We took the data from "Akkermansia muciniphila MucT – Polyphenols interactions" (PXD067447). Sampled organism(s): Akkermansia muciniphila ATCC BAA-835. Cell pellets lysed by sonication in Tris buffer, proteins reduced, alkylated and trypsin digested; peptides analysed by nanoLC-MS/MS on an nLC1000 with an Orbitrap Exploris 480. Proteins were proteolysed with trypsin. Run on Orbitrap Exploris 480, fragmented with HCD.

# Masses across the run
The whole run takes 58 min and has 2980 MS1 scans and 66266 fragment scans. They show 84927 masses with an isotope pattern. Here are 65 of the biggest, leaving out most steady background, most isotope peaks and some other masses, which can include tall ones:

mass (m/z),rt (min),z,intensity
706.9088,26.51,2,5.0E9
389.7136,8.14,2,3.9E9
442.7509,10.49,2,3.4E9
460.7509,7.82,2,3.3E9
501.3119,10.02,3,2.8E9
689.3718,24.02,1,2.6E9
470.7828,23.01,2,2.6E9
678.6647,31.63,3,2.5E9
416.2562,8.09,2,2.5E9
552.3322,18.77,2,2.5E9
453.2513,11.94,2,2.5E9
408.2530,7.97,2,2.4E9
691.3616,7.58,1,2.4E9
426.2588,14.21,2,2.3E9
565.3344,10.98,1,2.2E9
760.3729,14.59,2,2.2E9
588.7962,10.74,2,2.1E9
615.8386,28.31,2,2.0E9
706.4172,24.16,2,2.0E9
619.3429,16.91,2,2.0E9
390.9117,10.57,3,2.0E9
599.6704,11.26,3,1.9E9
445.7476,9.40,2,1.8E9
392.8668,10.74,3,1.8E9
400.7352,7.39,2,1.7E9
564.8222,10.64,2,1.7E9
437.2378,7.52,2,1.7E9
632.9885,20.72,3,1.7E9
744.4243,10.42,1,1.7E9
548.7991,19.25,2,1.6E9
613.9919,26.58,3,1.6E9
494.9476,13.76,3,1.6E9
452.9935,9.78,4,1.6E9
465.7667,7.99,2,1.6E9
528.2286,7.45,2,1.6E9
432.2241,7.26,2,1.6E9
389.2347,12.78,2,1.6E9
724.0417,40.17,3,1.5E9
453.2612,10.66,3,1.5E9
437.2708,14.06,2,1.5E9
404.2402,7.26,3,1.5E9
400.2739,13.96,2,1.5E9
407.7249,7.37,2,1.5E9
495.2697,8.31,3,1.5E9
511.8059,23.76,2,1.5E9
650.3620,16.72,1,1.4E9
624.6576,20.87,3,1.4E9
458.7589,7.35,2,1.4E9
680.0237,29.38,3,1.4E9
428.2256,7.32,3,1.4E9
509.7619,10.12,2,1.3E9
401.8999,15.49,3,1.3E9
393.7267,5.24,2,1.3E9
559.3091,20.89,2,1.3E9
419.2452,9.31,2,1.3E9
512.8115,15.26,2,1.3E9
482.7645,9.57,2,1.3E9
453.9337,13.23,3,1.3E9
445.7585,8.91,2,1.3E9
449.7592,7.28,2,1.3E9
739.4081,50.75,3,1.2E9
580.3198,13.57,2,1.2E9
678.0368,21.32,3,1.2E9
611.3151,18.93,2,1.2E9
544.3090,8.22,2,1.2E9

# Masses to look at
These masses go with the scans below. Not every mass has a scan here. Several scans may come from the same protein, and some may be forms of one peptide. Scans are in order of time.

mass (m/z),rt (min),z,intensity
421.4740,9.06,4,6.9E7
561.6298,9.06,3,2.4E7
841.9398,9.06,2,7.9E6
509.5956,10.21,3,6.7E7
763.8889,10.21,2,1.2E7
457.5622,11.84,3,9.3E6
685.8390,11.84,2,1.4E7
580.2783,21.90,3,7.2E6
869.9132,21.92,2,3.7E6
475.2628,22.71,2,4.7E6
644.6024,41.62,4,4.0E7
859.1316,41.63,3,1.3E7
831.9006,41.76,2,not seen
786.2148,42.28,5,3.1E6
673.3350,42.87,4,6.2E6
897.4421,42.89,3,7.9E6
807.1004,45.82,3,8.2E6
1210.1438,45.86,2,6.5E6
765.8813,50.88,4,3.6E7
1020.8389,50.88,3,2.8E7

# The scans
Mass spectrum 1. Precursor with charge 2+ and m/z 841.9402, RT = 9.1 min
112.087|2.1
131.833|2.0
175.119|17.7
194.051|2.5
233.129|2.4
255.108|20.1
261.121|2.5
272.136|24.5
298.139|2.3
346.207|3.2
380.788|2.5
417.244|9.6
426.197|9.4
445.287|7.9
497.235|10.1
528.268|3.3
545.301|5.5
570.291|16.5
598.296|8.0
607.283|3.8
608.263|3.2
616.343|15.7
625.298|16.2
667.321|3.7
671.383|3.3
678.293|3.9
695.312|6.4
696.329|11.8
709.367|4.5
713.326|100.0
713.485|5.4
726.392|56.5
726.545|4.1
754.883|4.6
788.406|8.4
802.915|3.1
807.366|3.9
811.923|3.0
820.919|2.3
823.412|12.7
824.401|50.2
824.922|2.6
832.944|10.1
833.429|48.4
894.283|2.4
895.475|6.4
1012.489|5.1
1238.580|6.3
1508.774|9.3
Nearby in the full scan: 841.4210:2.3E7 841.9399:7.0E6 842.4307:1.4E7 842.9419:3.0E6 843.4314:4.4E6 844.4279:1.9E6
Fragment assignments: 175.12 y1+; 445.29 y4+; 671.38 y6+; 895.48 y8+; 788.41 b7+; 1012.49 b9+; 1238.58 b11+; 1508.77 b14+; 754.88 b14++; 833.43 precursor-NH3++; 298.14 int(PEA); 112.09 immonium R-NH3
Match: RVNAFAESHPEAAKR (strong)
Protein: LL-diaminopimelate aminotransferase (Amuc_1185, B2URC5)

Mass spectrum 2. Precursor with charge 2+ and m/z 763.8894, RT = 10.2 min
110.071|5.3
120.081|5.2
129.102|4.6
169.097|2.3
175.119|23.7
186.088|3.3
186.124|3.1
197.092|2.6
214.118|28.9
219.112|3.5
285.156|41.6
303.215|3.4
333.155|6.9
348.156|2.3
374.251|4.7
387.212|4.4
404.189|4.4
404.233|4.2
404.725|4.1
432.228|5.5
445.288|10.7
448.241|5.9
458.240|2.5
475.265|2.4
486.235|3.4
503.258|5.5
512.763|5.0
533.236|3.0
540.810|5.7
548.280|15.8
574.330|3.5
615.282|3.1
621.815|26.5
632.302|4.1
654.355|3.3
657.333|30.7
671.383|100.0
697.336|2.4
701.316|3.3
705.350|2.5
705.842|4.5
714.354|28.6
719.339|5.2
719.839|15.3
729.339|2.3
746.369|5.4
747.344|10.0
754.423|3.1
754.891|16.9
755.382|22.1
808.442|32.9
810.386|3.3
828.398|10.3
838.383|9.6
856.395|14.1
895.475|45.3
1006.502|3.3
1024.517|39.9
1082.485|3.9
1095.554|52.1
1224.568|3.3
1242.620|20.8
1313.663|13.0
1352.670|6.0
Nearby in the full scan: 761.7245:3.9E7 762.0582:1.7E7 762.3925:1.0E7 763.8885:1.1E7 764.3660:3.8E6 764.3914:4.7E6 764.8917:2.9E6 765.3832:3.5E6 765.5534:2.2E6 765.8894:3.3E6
Against scan 1, the neutral mass is about 156.10 Da lighter. The peaks in common include scan 1's y1+, y4+, y6+ and y8+. Moved by the same mass: that scan's b7+ to 632.30 (b6+ here), b9+ to 856.40 (b8+ here), b11+ to 1082.49 (b10+ here), b14+ to 1352.67 (b13+ here).
Fragment assignments: 175.12 y1+; 303.22 y2+; 374.25 y3+; 445.29 y4+; 574.33 y5+; 671.38 y6+; 808.44 y7+; 404.73 y7++; 895.48 y8+; 448.24 y8++; 1024.52 y9+; 512.76 y9++; 1095.55 y10+; 548.28 y10++; 1242.62 y11+; 621.82 y11++; 1313.66 y12+; 657.33 y12++; 714.35 y13++; 214.12 b2+; 285.16 b3+; 432.23 b4+; 503.26 b5+; 632.30 b6+; 719.34 b7+; 856.40 b8+; 1082.49 b10+; 1224.57 b12+; 1352.67 b13+; 654.36 y6-NH3+; 1006.50 y9-H2O+; 705.35 y13-H2O++; 705.84 y13-NH3++; 197.09 b2-NH3+; 486.24 b5-NH3+; 615.28 b6-NH3+; 838.38 b8-H2O+; 533.24 b10-NH3++; 186.12 a2+; 475.27 a5+; 828.40 a8+; 754.89 precursor-H2O++; 755.38 precursor-NH3++; 186.09 int(NA); 219.11 int(AF); 333.16 int(NAF); 348.16 int(FAE); 110.07 immonium H; 120.08 immonium F
Match: VNAFAESHPEAAKR (very strong)
Protein: LL-diaminopimelate aminotransferase (Amuc_1185, B2URC5)

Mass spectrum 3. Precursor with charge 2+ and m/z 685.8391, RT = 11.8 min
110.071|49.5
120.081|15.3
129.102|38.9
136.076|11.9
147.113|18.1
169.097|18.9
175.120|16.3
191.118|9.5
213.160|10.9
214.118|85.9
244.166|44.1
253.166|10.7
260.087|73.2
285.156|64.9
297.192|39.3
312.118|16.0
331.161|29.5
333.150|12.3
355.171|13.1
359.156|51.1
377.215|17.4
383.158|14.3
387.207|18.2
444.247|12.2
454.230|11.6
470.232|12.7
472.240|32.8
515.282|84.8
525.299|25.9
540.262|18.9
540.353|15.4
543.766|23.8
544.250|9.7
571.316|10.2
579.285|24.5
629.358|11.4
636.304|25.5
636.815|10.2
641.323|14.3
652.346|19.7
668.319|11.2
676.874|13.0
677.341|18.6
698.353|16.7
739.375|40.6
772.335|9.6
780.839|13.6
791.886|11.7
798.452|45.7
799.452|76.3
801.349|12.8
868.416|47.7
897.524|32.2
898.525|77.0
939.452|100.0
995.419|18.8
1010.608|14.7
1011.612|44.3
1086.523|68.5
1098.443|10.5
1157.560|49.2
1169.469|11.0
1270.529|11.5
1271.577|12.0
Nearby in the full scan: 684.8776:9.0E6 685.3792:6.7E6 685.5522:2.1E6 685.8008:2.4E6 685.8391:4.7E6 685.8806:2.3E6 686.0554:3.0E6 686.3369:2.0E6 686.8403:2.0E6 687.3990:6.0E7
Relative to scan 2, this peptide measures about 156.10 Da lighter. Recurring here: that scan's b2+ and b3+. Shifted by that mass: that scan's y2+ to 147.11 (y1+ here), y6+ to 515.28 (y5+ here), y7+ to 652.35 (y6+ here), y8+ to 739.38 (y7+ here), y9+ to 868.42 (y8+ here).
Fragment assignments: 147.11 y1+; 515.28 y5+; 652.35 y6+; 739.38 y7+; 868.42 y8+; 939.45 y9+; 470.23 y9++; 1086.52 y10+; 543.77 y10++; 1157.56 y11+; 579.29 y11++; 636.30 y12++; 214.12 b2+; 285.16 b3+; 129.10 y1-H2O+; 110.07 immonium H; 120.08 immonium F
Match: VNAFAESHPEAAK (very strong)
Protein: LL-diaminopimelate aminotransferase (Amuc_1185, B2URC5)
Apparently also in the isolation window: SGDVLVNGSPAKPK (2+, m/z 684.88): 244.17 y2+; 260.09 b3+; 359.16 b4+; 472.24 b5+; 540.35 y5+; 798.45 y8+

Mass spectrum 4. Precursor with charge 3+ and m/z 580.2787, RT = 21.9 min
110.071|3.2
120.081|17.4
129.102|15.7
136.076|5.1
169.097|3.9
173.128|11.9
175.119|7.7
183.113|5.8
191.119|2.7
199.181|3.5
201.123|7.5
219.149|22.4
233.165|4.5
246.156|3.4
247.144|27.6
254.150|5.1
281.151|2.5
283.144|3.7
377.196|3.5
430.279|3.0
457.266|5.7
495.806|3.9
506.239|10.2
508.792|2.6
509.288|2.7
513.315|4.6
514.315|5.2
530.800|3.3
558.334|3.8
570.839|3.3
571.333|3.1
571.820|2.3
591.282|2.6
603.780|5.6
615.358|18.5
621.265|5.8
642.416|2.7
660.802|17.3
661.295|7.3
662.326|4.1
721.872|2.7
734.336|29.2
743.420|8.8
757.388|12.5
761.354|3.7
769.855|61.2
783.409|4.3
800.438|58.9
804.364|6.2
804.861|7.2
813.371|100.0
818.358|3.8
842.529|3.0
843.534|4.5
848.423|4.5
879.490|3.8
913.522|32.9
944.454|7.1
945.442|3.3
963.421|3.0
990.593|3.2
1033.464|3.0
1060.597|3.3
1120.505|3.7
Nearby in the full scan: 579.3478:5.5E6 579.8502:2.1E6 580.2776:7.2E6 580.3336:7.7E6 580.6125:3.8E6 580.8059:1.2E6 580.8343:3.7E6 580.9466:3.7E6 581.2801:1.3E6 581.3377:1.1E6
Fragment assignments: 175.12 y1+; 377.20 y3+; 506.24 y4+; 621.27 y5+; 963.42 y8+; 603.78 y10++; 660.80 y11++; 734.34 y12++; 769.86 y13++; 813.37 y14++; 201.12 b2+; 804.36 y14-H2O++; 804.86 y14-NH3++; 183.11 b2-H2O+; 254.15 b3-H2O+; 173.13 a2+; 120.08 immonium F
Match: ISAFNSRENVDEVCR (very strong)
Protein: LL-diaminopimelate aminotransferase (Amuc_1185, B2URC5)
Apparently also in the isolation window: VFIGQGQAIAR (2+, m/z 580.33): 246.16 y2+; 247.14 b2+; 430.28 y4+; 558.33 y5+; 615.36 y6+; 743.42 y7+; 800.44 y8+; 913.52 y9+; 1060.60 y10+

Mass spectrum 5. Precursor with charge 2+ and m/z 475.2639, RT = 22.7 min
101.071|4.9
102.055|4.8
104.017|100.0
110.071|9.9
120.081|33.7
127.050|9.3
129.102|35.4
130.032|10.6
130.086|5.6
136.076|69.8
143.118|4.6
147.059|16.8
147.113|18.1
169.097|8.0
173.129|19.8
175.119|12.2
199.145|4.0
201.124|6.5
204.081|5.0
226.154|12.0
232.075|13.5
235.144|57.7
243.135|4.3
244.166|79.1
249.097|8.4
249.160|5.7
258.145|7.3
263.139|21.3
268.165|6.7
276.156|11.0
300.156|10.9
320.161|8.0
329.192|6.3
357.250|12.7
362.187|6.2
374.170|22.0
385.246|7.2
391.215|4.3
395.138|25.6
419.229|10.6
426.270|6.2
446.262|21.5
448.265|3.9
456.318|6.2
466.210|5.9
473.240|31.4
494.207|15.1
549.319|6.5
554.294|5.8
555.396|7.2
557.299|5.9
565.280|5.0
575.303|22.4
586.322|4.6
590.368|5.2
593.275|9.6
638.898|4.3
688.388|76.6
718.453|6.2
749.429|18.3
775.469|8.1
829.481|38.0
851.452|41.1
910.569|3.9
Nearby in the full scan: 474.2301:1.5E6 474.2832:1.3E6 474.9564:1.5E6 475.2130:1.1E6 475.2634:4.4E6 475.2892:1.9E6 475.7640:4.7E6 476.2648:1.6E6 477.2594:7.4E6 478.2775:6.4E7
Fragment assignments: 147.11 y1+; 244.17 y2+; 357.25 y3+; 456.32 y4+; 718.45 y6+; 775.47 y7+; 232.08 b2+; 395.14 b3+; 494.21 b4+; 593.28 b5+; 129.10 y1-H2O+; 130.09 y1-NH3+; 226.15 y2-H2O+; 147.06 a1+; 204.08 a2+; 466.21 a4+; 565.28 a5+; 320.16 int(GYV); 419.23 int(GYVV); 136.08 immonium Y
Match: C[Propionamide]GYVVIPK (strong)
Protein: LL-diaminopimelate aminotransferase (Amuc_1185, B2URC5)

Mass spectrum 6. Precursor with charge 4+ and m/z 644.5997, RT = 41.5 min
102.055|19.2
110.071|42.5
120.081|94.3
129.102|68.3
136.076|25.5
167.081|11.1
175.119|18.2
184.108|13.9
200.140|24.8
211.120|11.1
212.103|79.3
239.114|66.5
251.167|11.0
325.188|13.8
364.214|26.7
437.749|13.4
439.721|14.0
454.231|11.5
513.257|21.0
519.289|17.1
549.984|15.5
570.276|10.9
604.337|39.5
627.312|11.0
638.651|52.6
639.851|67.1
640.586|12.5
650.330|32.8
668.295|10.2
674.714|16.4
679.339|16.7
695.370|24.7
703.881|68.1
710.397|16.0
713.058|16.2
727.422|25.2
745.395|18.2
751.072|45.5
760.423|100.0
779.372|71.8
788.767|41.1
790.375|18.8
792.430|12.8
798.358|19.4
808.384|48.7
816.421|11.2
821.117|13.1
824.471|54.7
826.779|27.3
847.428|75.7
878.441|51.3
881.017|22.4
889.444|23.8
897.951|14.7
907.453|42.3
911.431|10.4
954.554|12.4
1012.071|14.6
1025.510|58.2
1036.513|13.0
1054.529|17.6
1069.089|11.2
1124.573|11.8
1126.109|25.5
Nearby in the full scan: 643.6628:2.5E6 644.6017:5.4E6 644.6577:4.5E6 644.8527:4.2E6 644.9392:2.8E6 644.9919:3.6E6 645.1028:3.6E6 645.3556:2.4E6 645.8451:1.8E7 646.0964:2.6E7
Fragment assignments: 175.12 y1+; 251.17 y4++; 727.42 y6+; 364.21 y6++; 437.75 y7++; 604.34 y10++; 639.85 y11++; 703.88 y12++; 760.42 y13++; 824.47 y14++; 549.98 y14+++; 881.02 y15++; 954.55 y16++; 674.71 y17+++; 1069.09 y18++; 713.06 y18+++; 1126.11 y19++; 751.07 y19+++; 788.77 y20+++; 826.78 y21+++; 212.10 b2+; 325.19 b3+; 668.30 b6+; 710.40 y6-NH3+; 695.37 y12-NH3++; 911.43 b8-NH3+; 184.11 a2+; 102.06 immonium E; 120.08 immonium F; 136.08 immonium Y
Match: PNINDNFLKLQAGYLFPEIGRR (very strong)
Protein: LL-diaminopimelate aminotransferase (Amuc_1185, B2URC5)
Apparently also in the isolation window: HTPTLEEVFVEMTRKD (3+, m/z 644.66): 239.11 b2+; 519.29 y4+; 650.33 y5+; 679.34 b6+; 779.37 y6+; 808.38 b7+; 878.44 y7+; 907.45 b8+; 1025.51 y8+; 1054.53 b9+; 1124.57 y9+

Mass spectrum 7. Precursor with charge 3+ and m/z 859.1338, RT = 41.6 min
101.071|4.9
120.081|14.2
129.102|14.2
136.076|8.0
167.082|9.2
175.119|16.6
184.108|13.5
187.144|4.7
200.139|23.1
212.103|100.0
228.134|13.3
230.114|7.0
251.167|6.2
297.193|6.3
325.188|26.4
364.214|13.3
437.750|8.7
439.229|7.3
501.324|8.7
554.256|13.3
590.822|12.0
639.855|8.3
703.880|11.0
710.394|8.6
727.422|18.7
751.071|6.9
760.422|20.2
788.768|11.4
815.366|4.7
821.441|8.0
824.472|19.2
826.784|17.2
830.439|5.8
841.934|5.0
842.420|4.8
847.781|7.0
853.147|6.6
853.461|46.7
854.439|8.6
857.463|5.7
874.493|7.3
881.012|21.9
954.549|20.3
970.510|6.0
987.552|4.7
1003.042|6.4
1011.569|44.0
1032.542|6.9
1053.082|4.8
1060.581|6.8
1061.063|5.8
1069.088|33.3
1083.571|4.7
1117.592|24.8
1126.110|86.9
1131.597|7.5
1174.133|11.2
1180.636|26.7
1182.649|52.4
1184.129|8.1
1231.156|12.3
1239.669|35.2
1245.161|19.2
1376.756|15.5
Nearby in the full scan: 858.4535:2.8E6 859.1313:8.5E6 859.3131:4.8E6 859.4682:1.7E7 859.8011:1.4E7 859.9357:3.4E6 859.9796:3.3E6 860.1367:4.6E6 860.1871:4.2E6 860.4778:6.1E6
The same neutral mass as scan 6, at another charge and at about the same time. Recurring here: scan 6's y14++, y15++, y16++, y18++, y19++, y19+++, y20+++ and y21+++.
Fragment assignments: 175.12 y1+; 501.32 y4+; 251.17 y4++; 727.42 y6+; 364.21 y6++; 874.49 y7+; 437.75 y7++; 639.86 y11++; 703.88 y12++; 760.42 y13++; 824.47 y14++; 881.01 y15++; 954.55 y16++; 1011.57 y17++; 1069.09 y18++; 1126.11 y19++; 751.07 y19+++; 1182.65 y20++; 788.77 y20+++; 1239.67 y21++; 826.78 y21+++; 212.10 b2+; 325.19 b3+; 439.23 b4+; 554.26 b5+; 815.37 b7+; 710.39 y6-NH3+; 857.46 y7-NH3+; 1060.58 y18-NH3++; 1117.59 y19-NH3++; 1174.13 y20-NH3++; 1231.16 y21-NH3++; 184.11 a2+; 297.19 a3+; 853.46 precursor-NH3+++; 200.14 int(NI-CO); 228.13 int(NI); 101.07 immonium Q; 120.08 immonium F; 136.08 immonium Y
Match: PNINDNFLKLQAGYLFPEIGRR (very strong)
Protein: LL-diaminopimelate aminotransferase (Amuc_1185, B2URC5)

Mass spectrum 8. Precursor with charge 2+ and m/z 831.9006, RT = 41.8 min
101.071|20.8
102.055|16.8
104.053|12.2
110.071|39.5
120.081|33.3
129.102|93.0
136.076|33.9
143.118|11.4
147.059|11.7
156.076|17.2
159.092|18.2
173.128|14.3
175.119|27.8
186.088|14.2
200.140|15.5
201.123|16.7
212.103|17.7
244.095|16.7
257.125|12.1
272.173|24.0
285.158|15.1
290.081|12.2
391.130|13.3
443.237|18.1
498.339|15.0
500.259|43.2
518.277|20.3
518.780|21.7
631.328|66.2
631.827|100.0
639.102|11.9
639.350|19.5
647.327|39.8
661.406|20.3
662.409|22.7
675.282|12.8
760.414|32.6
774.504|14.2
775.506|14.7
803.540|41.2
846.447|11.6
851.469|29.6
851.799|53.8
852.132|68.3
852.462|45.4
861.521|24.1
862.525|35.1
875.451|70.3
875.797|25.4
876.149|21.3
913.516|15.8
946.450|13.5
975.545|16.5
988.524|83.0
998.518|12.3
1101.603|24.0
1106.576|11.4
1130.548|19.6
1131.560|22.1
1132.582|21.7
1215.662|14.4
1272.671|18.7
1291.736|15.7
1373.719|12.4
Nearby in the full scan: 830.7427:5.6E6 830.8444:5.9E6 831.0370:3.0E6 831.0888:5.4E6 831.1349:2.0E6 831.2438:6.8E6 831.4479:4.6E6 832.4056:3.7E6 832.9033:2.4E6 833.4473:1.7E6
Fragment assignments: 175.12 y1+; 443.24 y4+; 500.26 y5+; 647.33 y6+; 760.41 y7+; 988.52 y9+; 1101.60 y10+; 1215.66 y11+; 1272.67 y12+; 1373.72 y13+; 290.08 b2+; 391.13 b3+; 675.28 b6+; 147.06 a1+; 212.10 int(GPG); 285.16 int(GNI); 120.08 immonium F
Match: C[Propionamide]DTGNILDIFGPGNR (moderate)
Protein: LL-diaminopimelate aminotransferase (Amuc_1185, B2URC5), if the peptide is right

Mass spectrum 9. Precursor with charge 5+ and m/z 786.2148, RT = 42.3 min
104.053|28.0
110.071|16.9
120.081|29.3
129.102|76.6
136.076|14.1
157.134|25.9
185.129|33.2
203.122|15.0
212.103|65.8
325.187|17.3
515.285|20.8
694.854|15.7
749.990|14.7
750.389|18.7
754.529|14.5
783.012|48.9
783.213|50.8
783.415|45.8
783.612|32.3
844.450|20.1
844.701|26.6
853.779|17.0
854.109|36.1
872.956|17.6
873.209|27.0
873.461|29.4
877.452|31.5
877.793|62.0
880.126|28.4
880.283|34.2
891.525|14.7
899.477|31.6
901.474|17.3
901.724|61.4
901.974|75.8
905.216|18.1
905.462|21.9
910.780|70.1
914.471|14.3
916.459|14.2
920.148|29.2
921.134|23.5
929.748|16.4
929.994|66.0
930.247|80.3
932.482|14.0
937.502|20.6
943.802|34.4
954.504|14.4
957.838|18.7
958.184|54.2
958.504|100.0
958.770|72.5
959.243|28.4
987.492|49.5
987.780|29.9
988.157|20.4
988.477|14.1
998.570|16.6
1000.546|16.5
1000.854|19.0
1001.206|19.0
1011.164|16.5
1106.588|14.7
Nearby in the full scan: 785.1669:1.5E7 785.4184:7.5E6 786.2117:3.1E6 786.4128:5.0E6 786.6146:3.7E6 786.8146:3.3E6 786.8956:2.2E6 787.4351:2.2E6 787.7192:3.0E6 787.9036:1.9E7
Compared with scan 6, this peptide measures about 1351.67 Da heavier. Shared peaks include that scan's b2+ and b3+. Moved by the same mass, divided by the ion's charge: that scan's y14+++ to 1000.55 (y27+++ here).
Fragment assignments: 515.29 y5+; 853.78 y23+++; 877.45 y24+++; 920.15 y25+++; 957.84 y26+++; 1000.55 y27+++; 212.10 b2+; 325.19 b3+; 129.10 y1-H2O+; 916.46 b16-NH3++; 110.07 immonium H; 120.08 immonium F; 136.08 immonium Y; 854.11 y23+++ 13C; 877.79 y24+++ 13C
Match: PNINDNFLKLQAGYLFPEIGRRVNAFAESHPEAAK (weak)
Protein: LL-diaminopimelate aminotransferase (Amuc_1185, B2URC5), if the peptide is right

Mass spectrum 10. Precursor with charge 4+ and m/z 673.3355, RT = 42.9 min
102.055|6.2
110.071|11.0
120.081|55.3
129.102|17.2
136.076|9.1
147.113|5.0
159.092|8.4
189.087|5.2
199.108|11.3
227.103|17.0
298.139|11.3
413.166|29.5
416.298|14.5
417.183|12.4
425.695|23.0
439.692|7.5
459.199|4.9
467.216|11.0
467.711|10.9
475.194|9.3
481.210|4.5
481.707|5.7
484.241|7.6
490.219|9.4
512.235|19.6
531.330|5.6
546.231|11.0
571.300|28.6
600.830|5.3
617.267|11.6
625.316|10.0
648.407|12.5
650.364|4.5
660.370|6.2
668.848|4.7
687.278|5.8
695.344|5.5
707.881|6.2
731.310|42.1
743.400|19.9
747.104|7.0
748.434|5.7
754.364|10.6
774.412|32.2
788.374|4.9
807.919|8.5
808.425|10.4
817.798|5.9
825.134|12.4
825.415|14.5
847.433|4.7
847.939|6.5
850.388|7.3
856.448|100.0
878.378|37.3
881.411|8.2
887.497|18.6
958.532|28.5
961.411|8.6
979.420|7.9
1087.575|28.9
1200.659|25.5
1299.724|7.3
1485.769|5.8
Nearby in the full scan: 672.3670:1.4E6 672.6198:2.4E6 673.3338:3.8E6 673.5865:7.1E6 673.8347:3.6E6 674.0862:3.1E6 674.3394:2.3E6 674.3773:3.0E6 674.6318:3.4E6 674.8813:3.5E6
Fragment assignments: 147.11 y1+; 416.30 y3+; 531.33 y4+; 660.37 y5+; 774.41 y6+; 887.50 y7+; 958.53 y8+; 1087.58 y9+; 1200.66 y10+; 600.83 y10++; 1299.72 y11+; 650.36 y11++; 707.88 y12++; 743.40 y13++; 807.92 y14++; 856.45 y15++; 571.30 y15+++; 475.19 b4+; 546.23 b5+; 617.27 b6+; 731.31 b7+; 878.38 b8+; 439.69 b8++; 979.42 b9+; 490.22 b9++; 129.10 y1-H2O+; 847.43 y15-H2O++; 847.94 y15-NH3++; 961.41 b9-H2O+; 481.21 b9-H2O++; 481.71 b9-NH3++; 850.39 a8+; 199.11 int(TP); 227.10 int(PE); 298.14 int(PEA); 413.17 int(PEAD); 459.20 int(SYHA); 512.24 int(PEADV); 625.32 int(PEADVL); 102.06 immonium E; 110.07 immonium H; 120.08 immonium F; 136.08 immonium Y; 808.43 y14++ 13C
Match: SSYHAANFTPEADVLEAINEDLRK (very strong)
Protein: Lipoyl synthase (lipA, B2UR33)

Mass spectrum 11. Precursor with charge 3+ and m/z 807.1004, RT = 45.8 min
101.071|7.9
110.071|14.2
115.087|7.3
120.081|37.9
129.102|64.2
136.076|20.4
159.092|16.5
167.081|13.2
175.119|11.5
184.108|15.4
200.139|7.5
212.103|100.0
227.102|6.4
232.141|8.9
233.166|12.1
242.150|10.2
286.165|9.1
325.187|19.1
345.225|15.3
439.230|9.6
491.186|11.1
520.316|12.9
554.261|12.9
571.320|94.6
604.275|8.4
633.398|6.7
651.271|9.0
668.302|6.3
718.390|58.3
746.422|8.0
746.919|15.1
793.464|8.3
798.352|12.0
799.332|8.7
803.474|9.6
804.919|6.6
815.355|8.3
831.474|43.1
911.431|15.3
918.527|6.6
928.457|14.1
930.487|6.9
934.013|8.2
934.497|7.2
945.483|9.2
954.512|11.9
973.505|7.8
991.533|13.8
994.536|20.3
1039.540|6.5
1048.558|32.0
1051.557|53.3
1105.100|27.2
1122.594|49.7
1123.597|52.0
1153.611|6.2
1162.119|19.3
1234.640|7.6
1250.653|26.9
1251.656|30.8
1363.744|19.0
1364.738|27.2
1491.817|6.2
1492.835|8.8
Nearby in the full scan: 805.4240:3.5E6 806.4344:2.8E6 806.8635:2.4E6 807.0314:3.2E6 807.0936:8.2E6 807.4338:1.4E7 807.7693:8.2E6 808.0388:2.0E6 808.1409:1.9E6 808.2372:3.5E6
Against scan 6, this peptide measures about 156.09 Da lighter. The peaks in common include that scan's b2+, b3+, b6+ and y1+. Shifted by that mass, divided by the ion's charge: that scan's y6+ to 571.32 (y5+ here), y6++ to 286.17 (y5++ here), y14++ to 746.42 (y13++ here).
Fragment assignments: 175.12 y1+; 232.14 y2+; 345.23 y3+; 571.32 y5+; 286.17 y5++; 718.39 y6+; 831.47 y7+; 994.54 y8+; 1051.56 y9+; 1122.59 y10+; 1250.65 y11+; 1363.74 y12+; 746.42 y13++; 212.10 b2+; 325.19 b3+; 439.23 b4+; 554.26 b5+; 668.30 b6+; 928.46 b8+; 973.51 b17++; 651.27 b6-NH3+; 911.43 b8-NH3+; 184.11 a2+; 227.10 int(PE); 242.15 int(LQ); 491.19 int(NDNF); 101.07 immonium Q; 120.08 immonium F; 136.08 immonium Y; 1123.60 y10+ 13C; 1251.66 y11+ 13C; 1364.74 y12+ 13C
Match: PNINDNFLKLQAGYLFPEIGR (very strong)
Protein: LL-diaminopimelate aminotransferase (Amuc_1185, B2URC5)

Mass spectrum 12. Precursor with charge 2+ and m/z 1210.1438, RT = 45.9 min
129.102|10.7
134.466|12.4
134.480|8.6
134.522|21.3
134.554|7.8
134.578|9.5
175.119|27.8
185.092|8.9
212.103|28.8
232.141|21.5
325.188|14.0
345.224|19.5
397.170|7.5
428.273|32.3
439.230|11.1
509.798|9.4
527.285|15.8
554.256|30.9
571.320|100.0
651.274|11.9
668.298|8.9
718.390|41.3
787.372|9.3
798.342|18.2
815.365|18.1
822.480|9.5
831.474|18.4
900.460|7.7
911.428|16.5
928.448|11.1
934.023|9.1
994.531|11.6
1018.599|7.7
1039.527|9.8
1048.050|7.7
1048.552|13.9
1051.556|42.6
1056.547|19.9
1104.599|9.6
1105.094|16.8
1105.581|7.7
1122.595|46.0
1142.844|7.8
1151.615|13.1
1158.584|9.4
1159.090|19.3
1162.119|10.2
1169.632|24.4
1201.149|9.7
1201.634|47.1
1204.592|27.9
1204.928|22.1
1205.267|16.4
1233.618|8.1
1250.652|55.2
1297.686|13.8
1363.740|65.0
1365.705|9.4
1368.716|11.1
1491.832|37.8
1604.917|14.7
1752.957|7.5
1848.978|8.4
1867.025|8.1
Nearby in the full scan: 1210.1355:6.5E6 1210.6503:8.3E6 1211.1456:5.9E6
Same neutral mass as scan 11, in a different charge state and at about the same time. Shared peaks include that scan's y5+, y6+, y7+, y8+, y9+, y10+, y11+ and y12+.
Fragment assignments: 175.12 y1+; 232.14 y2+; 345.22 y3+; 571.32 y5+; 718.39 y6+; 831.47 y7+; 994.53 y8+; 1051.56 y9+; 1122.60 y10+; 1250.65 y11+; 1363.74 y12+; 1491.83 y13+; 1604.92 y14+; 1048.05 y18++; 1104.60 y19++; 212.10 b2+; 325.19 b3+; 439.23 b4+; 554.26 b5+; 668.30 b6+; 815.37 b7+; 928.45 b8+; 1056.55 b9+; 1169.63 b10+; 1297.69 b11+; 1368.72 b12+; 1848.98 b16+; 1233.62 y11-NH3+; 651.27 b6-NH3+; 798.34 b7-NH3+; 911.43 b8-NH3+; 1039.53 b9-NH3+; 1151.62 b10-H2O+; 787.37 a7+; 900.46 a8+; 1201.63 precursor-NH3++; 1048.55 y18++ 13C; 1105.09 y19++ 13C
Match: PNINDNFLKLQAGYLFPEIGR (very strong)
Protein: LL-diaminopimelate aminotransferase (Amuc_1185, B2URC5)

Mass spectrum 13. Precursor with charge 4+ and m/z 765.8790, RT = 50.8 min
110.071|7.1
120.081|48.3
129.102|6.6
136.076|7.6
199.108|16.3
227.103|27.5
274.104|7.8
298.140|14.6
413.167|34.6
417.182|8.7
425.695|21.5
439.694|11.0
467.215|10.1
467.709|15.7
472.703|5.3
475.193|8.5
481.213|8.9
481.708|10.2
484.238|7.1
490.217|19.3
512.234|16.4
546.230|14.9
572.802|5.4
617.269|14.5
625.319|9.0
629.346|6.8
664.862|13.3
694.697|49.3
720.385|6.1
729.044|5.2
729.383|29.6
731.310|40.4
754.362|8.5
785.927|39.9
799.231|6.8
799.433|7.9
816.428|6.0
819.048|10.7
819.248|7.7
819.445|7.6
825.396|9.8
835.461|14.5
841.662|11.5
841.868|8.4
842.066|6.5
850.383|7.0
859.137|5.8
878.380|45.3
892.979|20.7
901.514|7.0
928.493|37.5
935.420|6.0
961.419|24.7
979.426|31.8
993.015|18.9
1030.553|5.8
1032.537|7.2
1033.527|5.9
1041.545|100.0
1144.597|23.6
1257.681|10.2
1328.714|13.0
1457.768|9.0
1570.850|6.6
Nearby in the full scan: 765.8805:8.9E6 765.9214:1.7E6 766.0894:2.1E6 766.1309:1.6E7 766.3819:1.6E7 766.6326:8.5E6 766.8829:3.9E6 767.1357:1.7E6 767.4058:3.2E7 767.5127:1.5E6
Against scan 10, the neutral mass is about 370.17 Da heavier. Shared peaks include scan 10's b4+, b5+, b6+, b7+, b8+, b8++, b9+ and b9++. Moved by the same mass: scan 10's y4+ to 901.51 (y8+ here), y5+ to 1030.55 (y9+ here), y6+ to 1144.60 (y10+ here), y7+ to 1257.68 (y11+ here), y8+ to 1328.71 (y12+ here).
Fragment assignments: 901.51 y8+; 1030.55 y9+; 1144.60 y10+; 572.80 y10++; 1257.68 y11+; 629.35 y11++; 1328.71 y12+; 664.86 y12++; 1457.77 y13+; 729.38 y13++; 1570.85 y14+; 785.93 y14++; 835.46 y15++; 892.98 y16++; 928.49 y17++; 993.02 y18++; 1041.55 y19++; 694.70 y19+++; 475.19 b4+; 546.23 b5+; 617.27 b6+; 731.31 b7+; 878.38 b8+; 439.69 b8++; 979.43 b9+; 490.22 b9++; 720.39 y13-H2O++; 1032.54 y19-H2O++; 961.42 b9-H2O+; 481.21 b9-H2O++; 481.71 b9-NH3++; 850.38 a8+; 199.11 int(TP); 227.10 int(PE); 298.14 int(PEA); 413.17 int(PEAD); 512.23 int(PEADV); 625.32 int(PEADVL); 110.07 immonium H; 120.08 immonium F; 136.08 immonium Y
Match: SSYHAANFTPEADVLEAINEDLRKAGEL (very strong)
Protein: Lipoyl synthase (lipA, B2UR33)

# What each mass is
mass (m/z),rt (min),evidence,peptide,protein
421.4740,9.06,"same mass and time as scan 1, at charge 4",RVNAFAESHPEAAKR,LL-diaminopimelate aminotransferase (B2URC5)
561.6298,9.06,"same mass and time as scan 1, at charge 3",RVNAFAESHPEAAKR,LL-diaminopimelate aminotransferase (B2URC5)
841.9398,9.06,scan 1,RVNAFAESHPEAAKR,LL-diaminopimelate aminotransferase (B2URC5)
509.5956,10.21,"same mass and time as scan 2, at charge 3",VNAFAESHPEAAKR,LL-diaminopimelate aminotransferase (B2URC5)
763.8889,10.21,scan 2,VNAFAESHPEAAKR,LL-diaminopimelate aminotransferase (B2URC5)
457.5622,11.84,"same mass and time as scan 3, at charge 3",VNAFAESHPEAAK,LL-diaminopimelate aminotransferase (B2URC5)
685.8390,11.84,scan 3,VNAFAESHPEAAK,LL-diaminopimelate aminotransferase (B2URC5)
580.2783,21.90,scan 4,ISAFNSRENVDEVCR,LL-diaminopimelate aminotransferase (B2URC5)
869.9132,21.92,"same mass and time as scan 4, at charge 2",ISAFNSRENVDEVCR,LL-diaminopimelate aminotransferase (B2URC5)
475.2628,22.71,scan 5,C[Propionamide]GYVVIPK,LL-diaminopimelate aminotransferase (B2URC5)
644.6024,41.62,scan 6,PNINDNFLKLQAGYLFPEIGRR,LL-diaminopimelate aminotransferase (B2URC5)
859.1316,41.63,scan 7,PNINDNFLKLQAGYLFPEIGRR,LL-diaminopimelate aminotransferase (B2URC5)
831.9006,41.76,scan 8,C[Propionamide]DTGNILDIFGPGNR (uncertain),"LL-diaminopimelate aminotransferase (B2URC5), if the peptide is right"
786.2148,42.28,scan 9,PNINDNFLKLQAGYLFPEIGRRVNAFAESHPEAAK (uncertain),"LL-diaminopimelate aminotransferase (B2URC5), if the peptide is right"
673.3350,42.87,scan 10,SSYHAANFTPEADVLEAINEDLRK,lipA
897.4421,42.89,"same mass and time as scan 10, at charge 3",SSYHAANFTPEADVLEAINEDLRK,lipA
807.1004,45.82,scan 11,PNINDNFLKLQAGYLFPEIGR,LL-diaminopimelate aminotransferase (B2URC5)
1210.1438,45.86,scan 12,PNINDNFLKLQAGYLFPEIGR,LL-diaminopimelate aminotransferase (B2URC5)
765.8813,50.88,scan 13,SSYHAANFTPEADVLEAINEDLRKAGEL,lipA
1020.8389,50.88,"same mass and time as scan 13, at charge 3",SSYHAANFTPEADVLEAINEDLRKAGEL,lipA

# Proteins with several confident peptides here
- Scans 1, 2, 3, 4, 5, 6, 7, 11 and 12: 7 peptides of LL-diaminopimelate aminotransferase (Amuc_1185, B2URC5). These scans cover residues 120-155, 378-385 and 509-523 of its 531 residues. Scans 8 and 9 may belong here too.
- Scans 10 and 13: 2 peptides of Lipoyl synthase (lipA, B2UR33). These scans cover residues 285-312 of its 312 residues.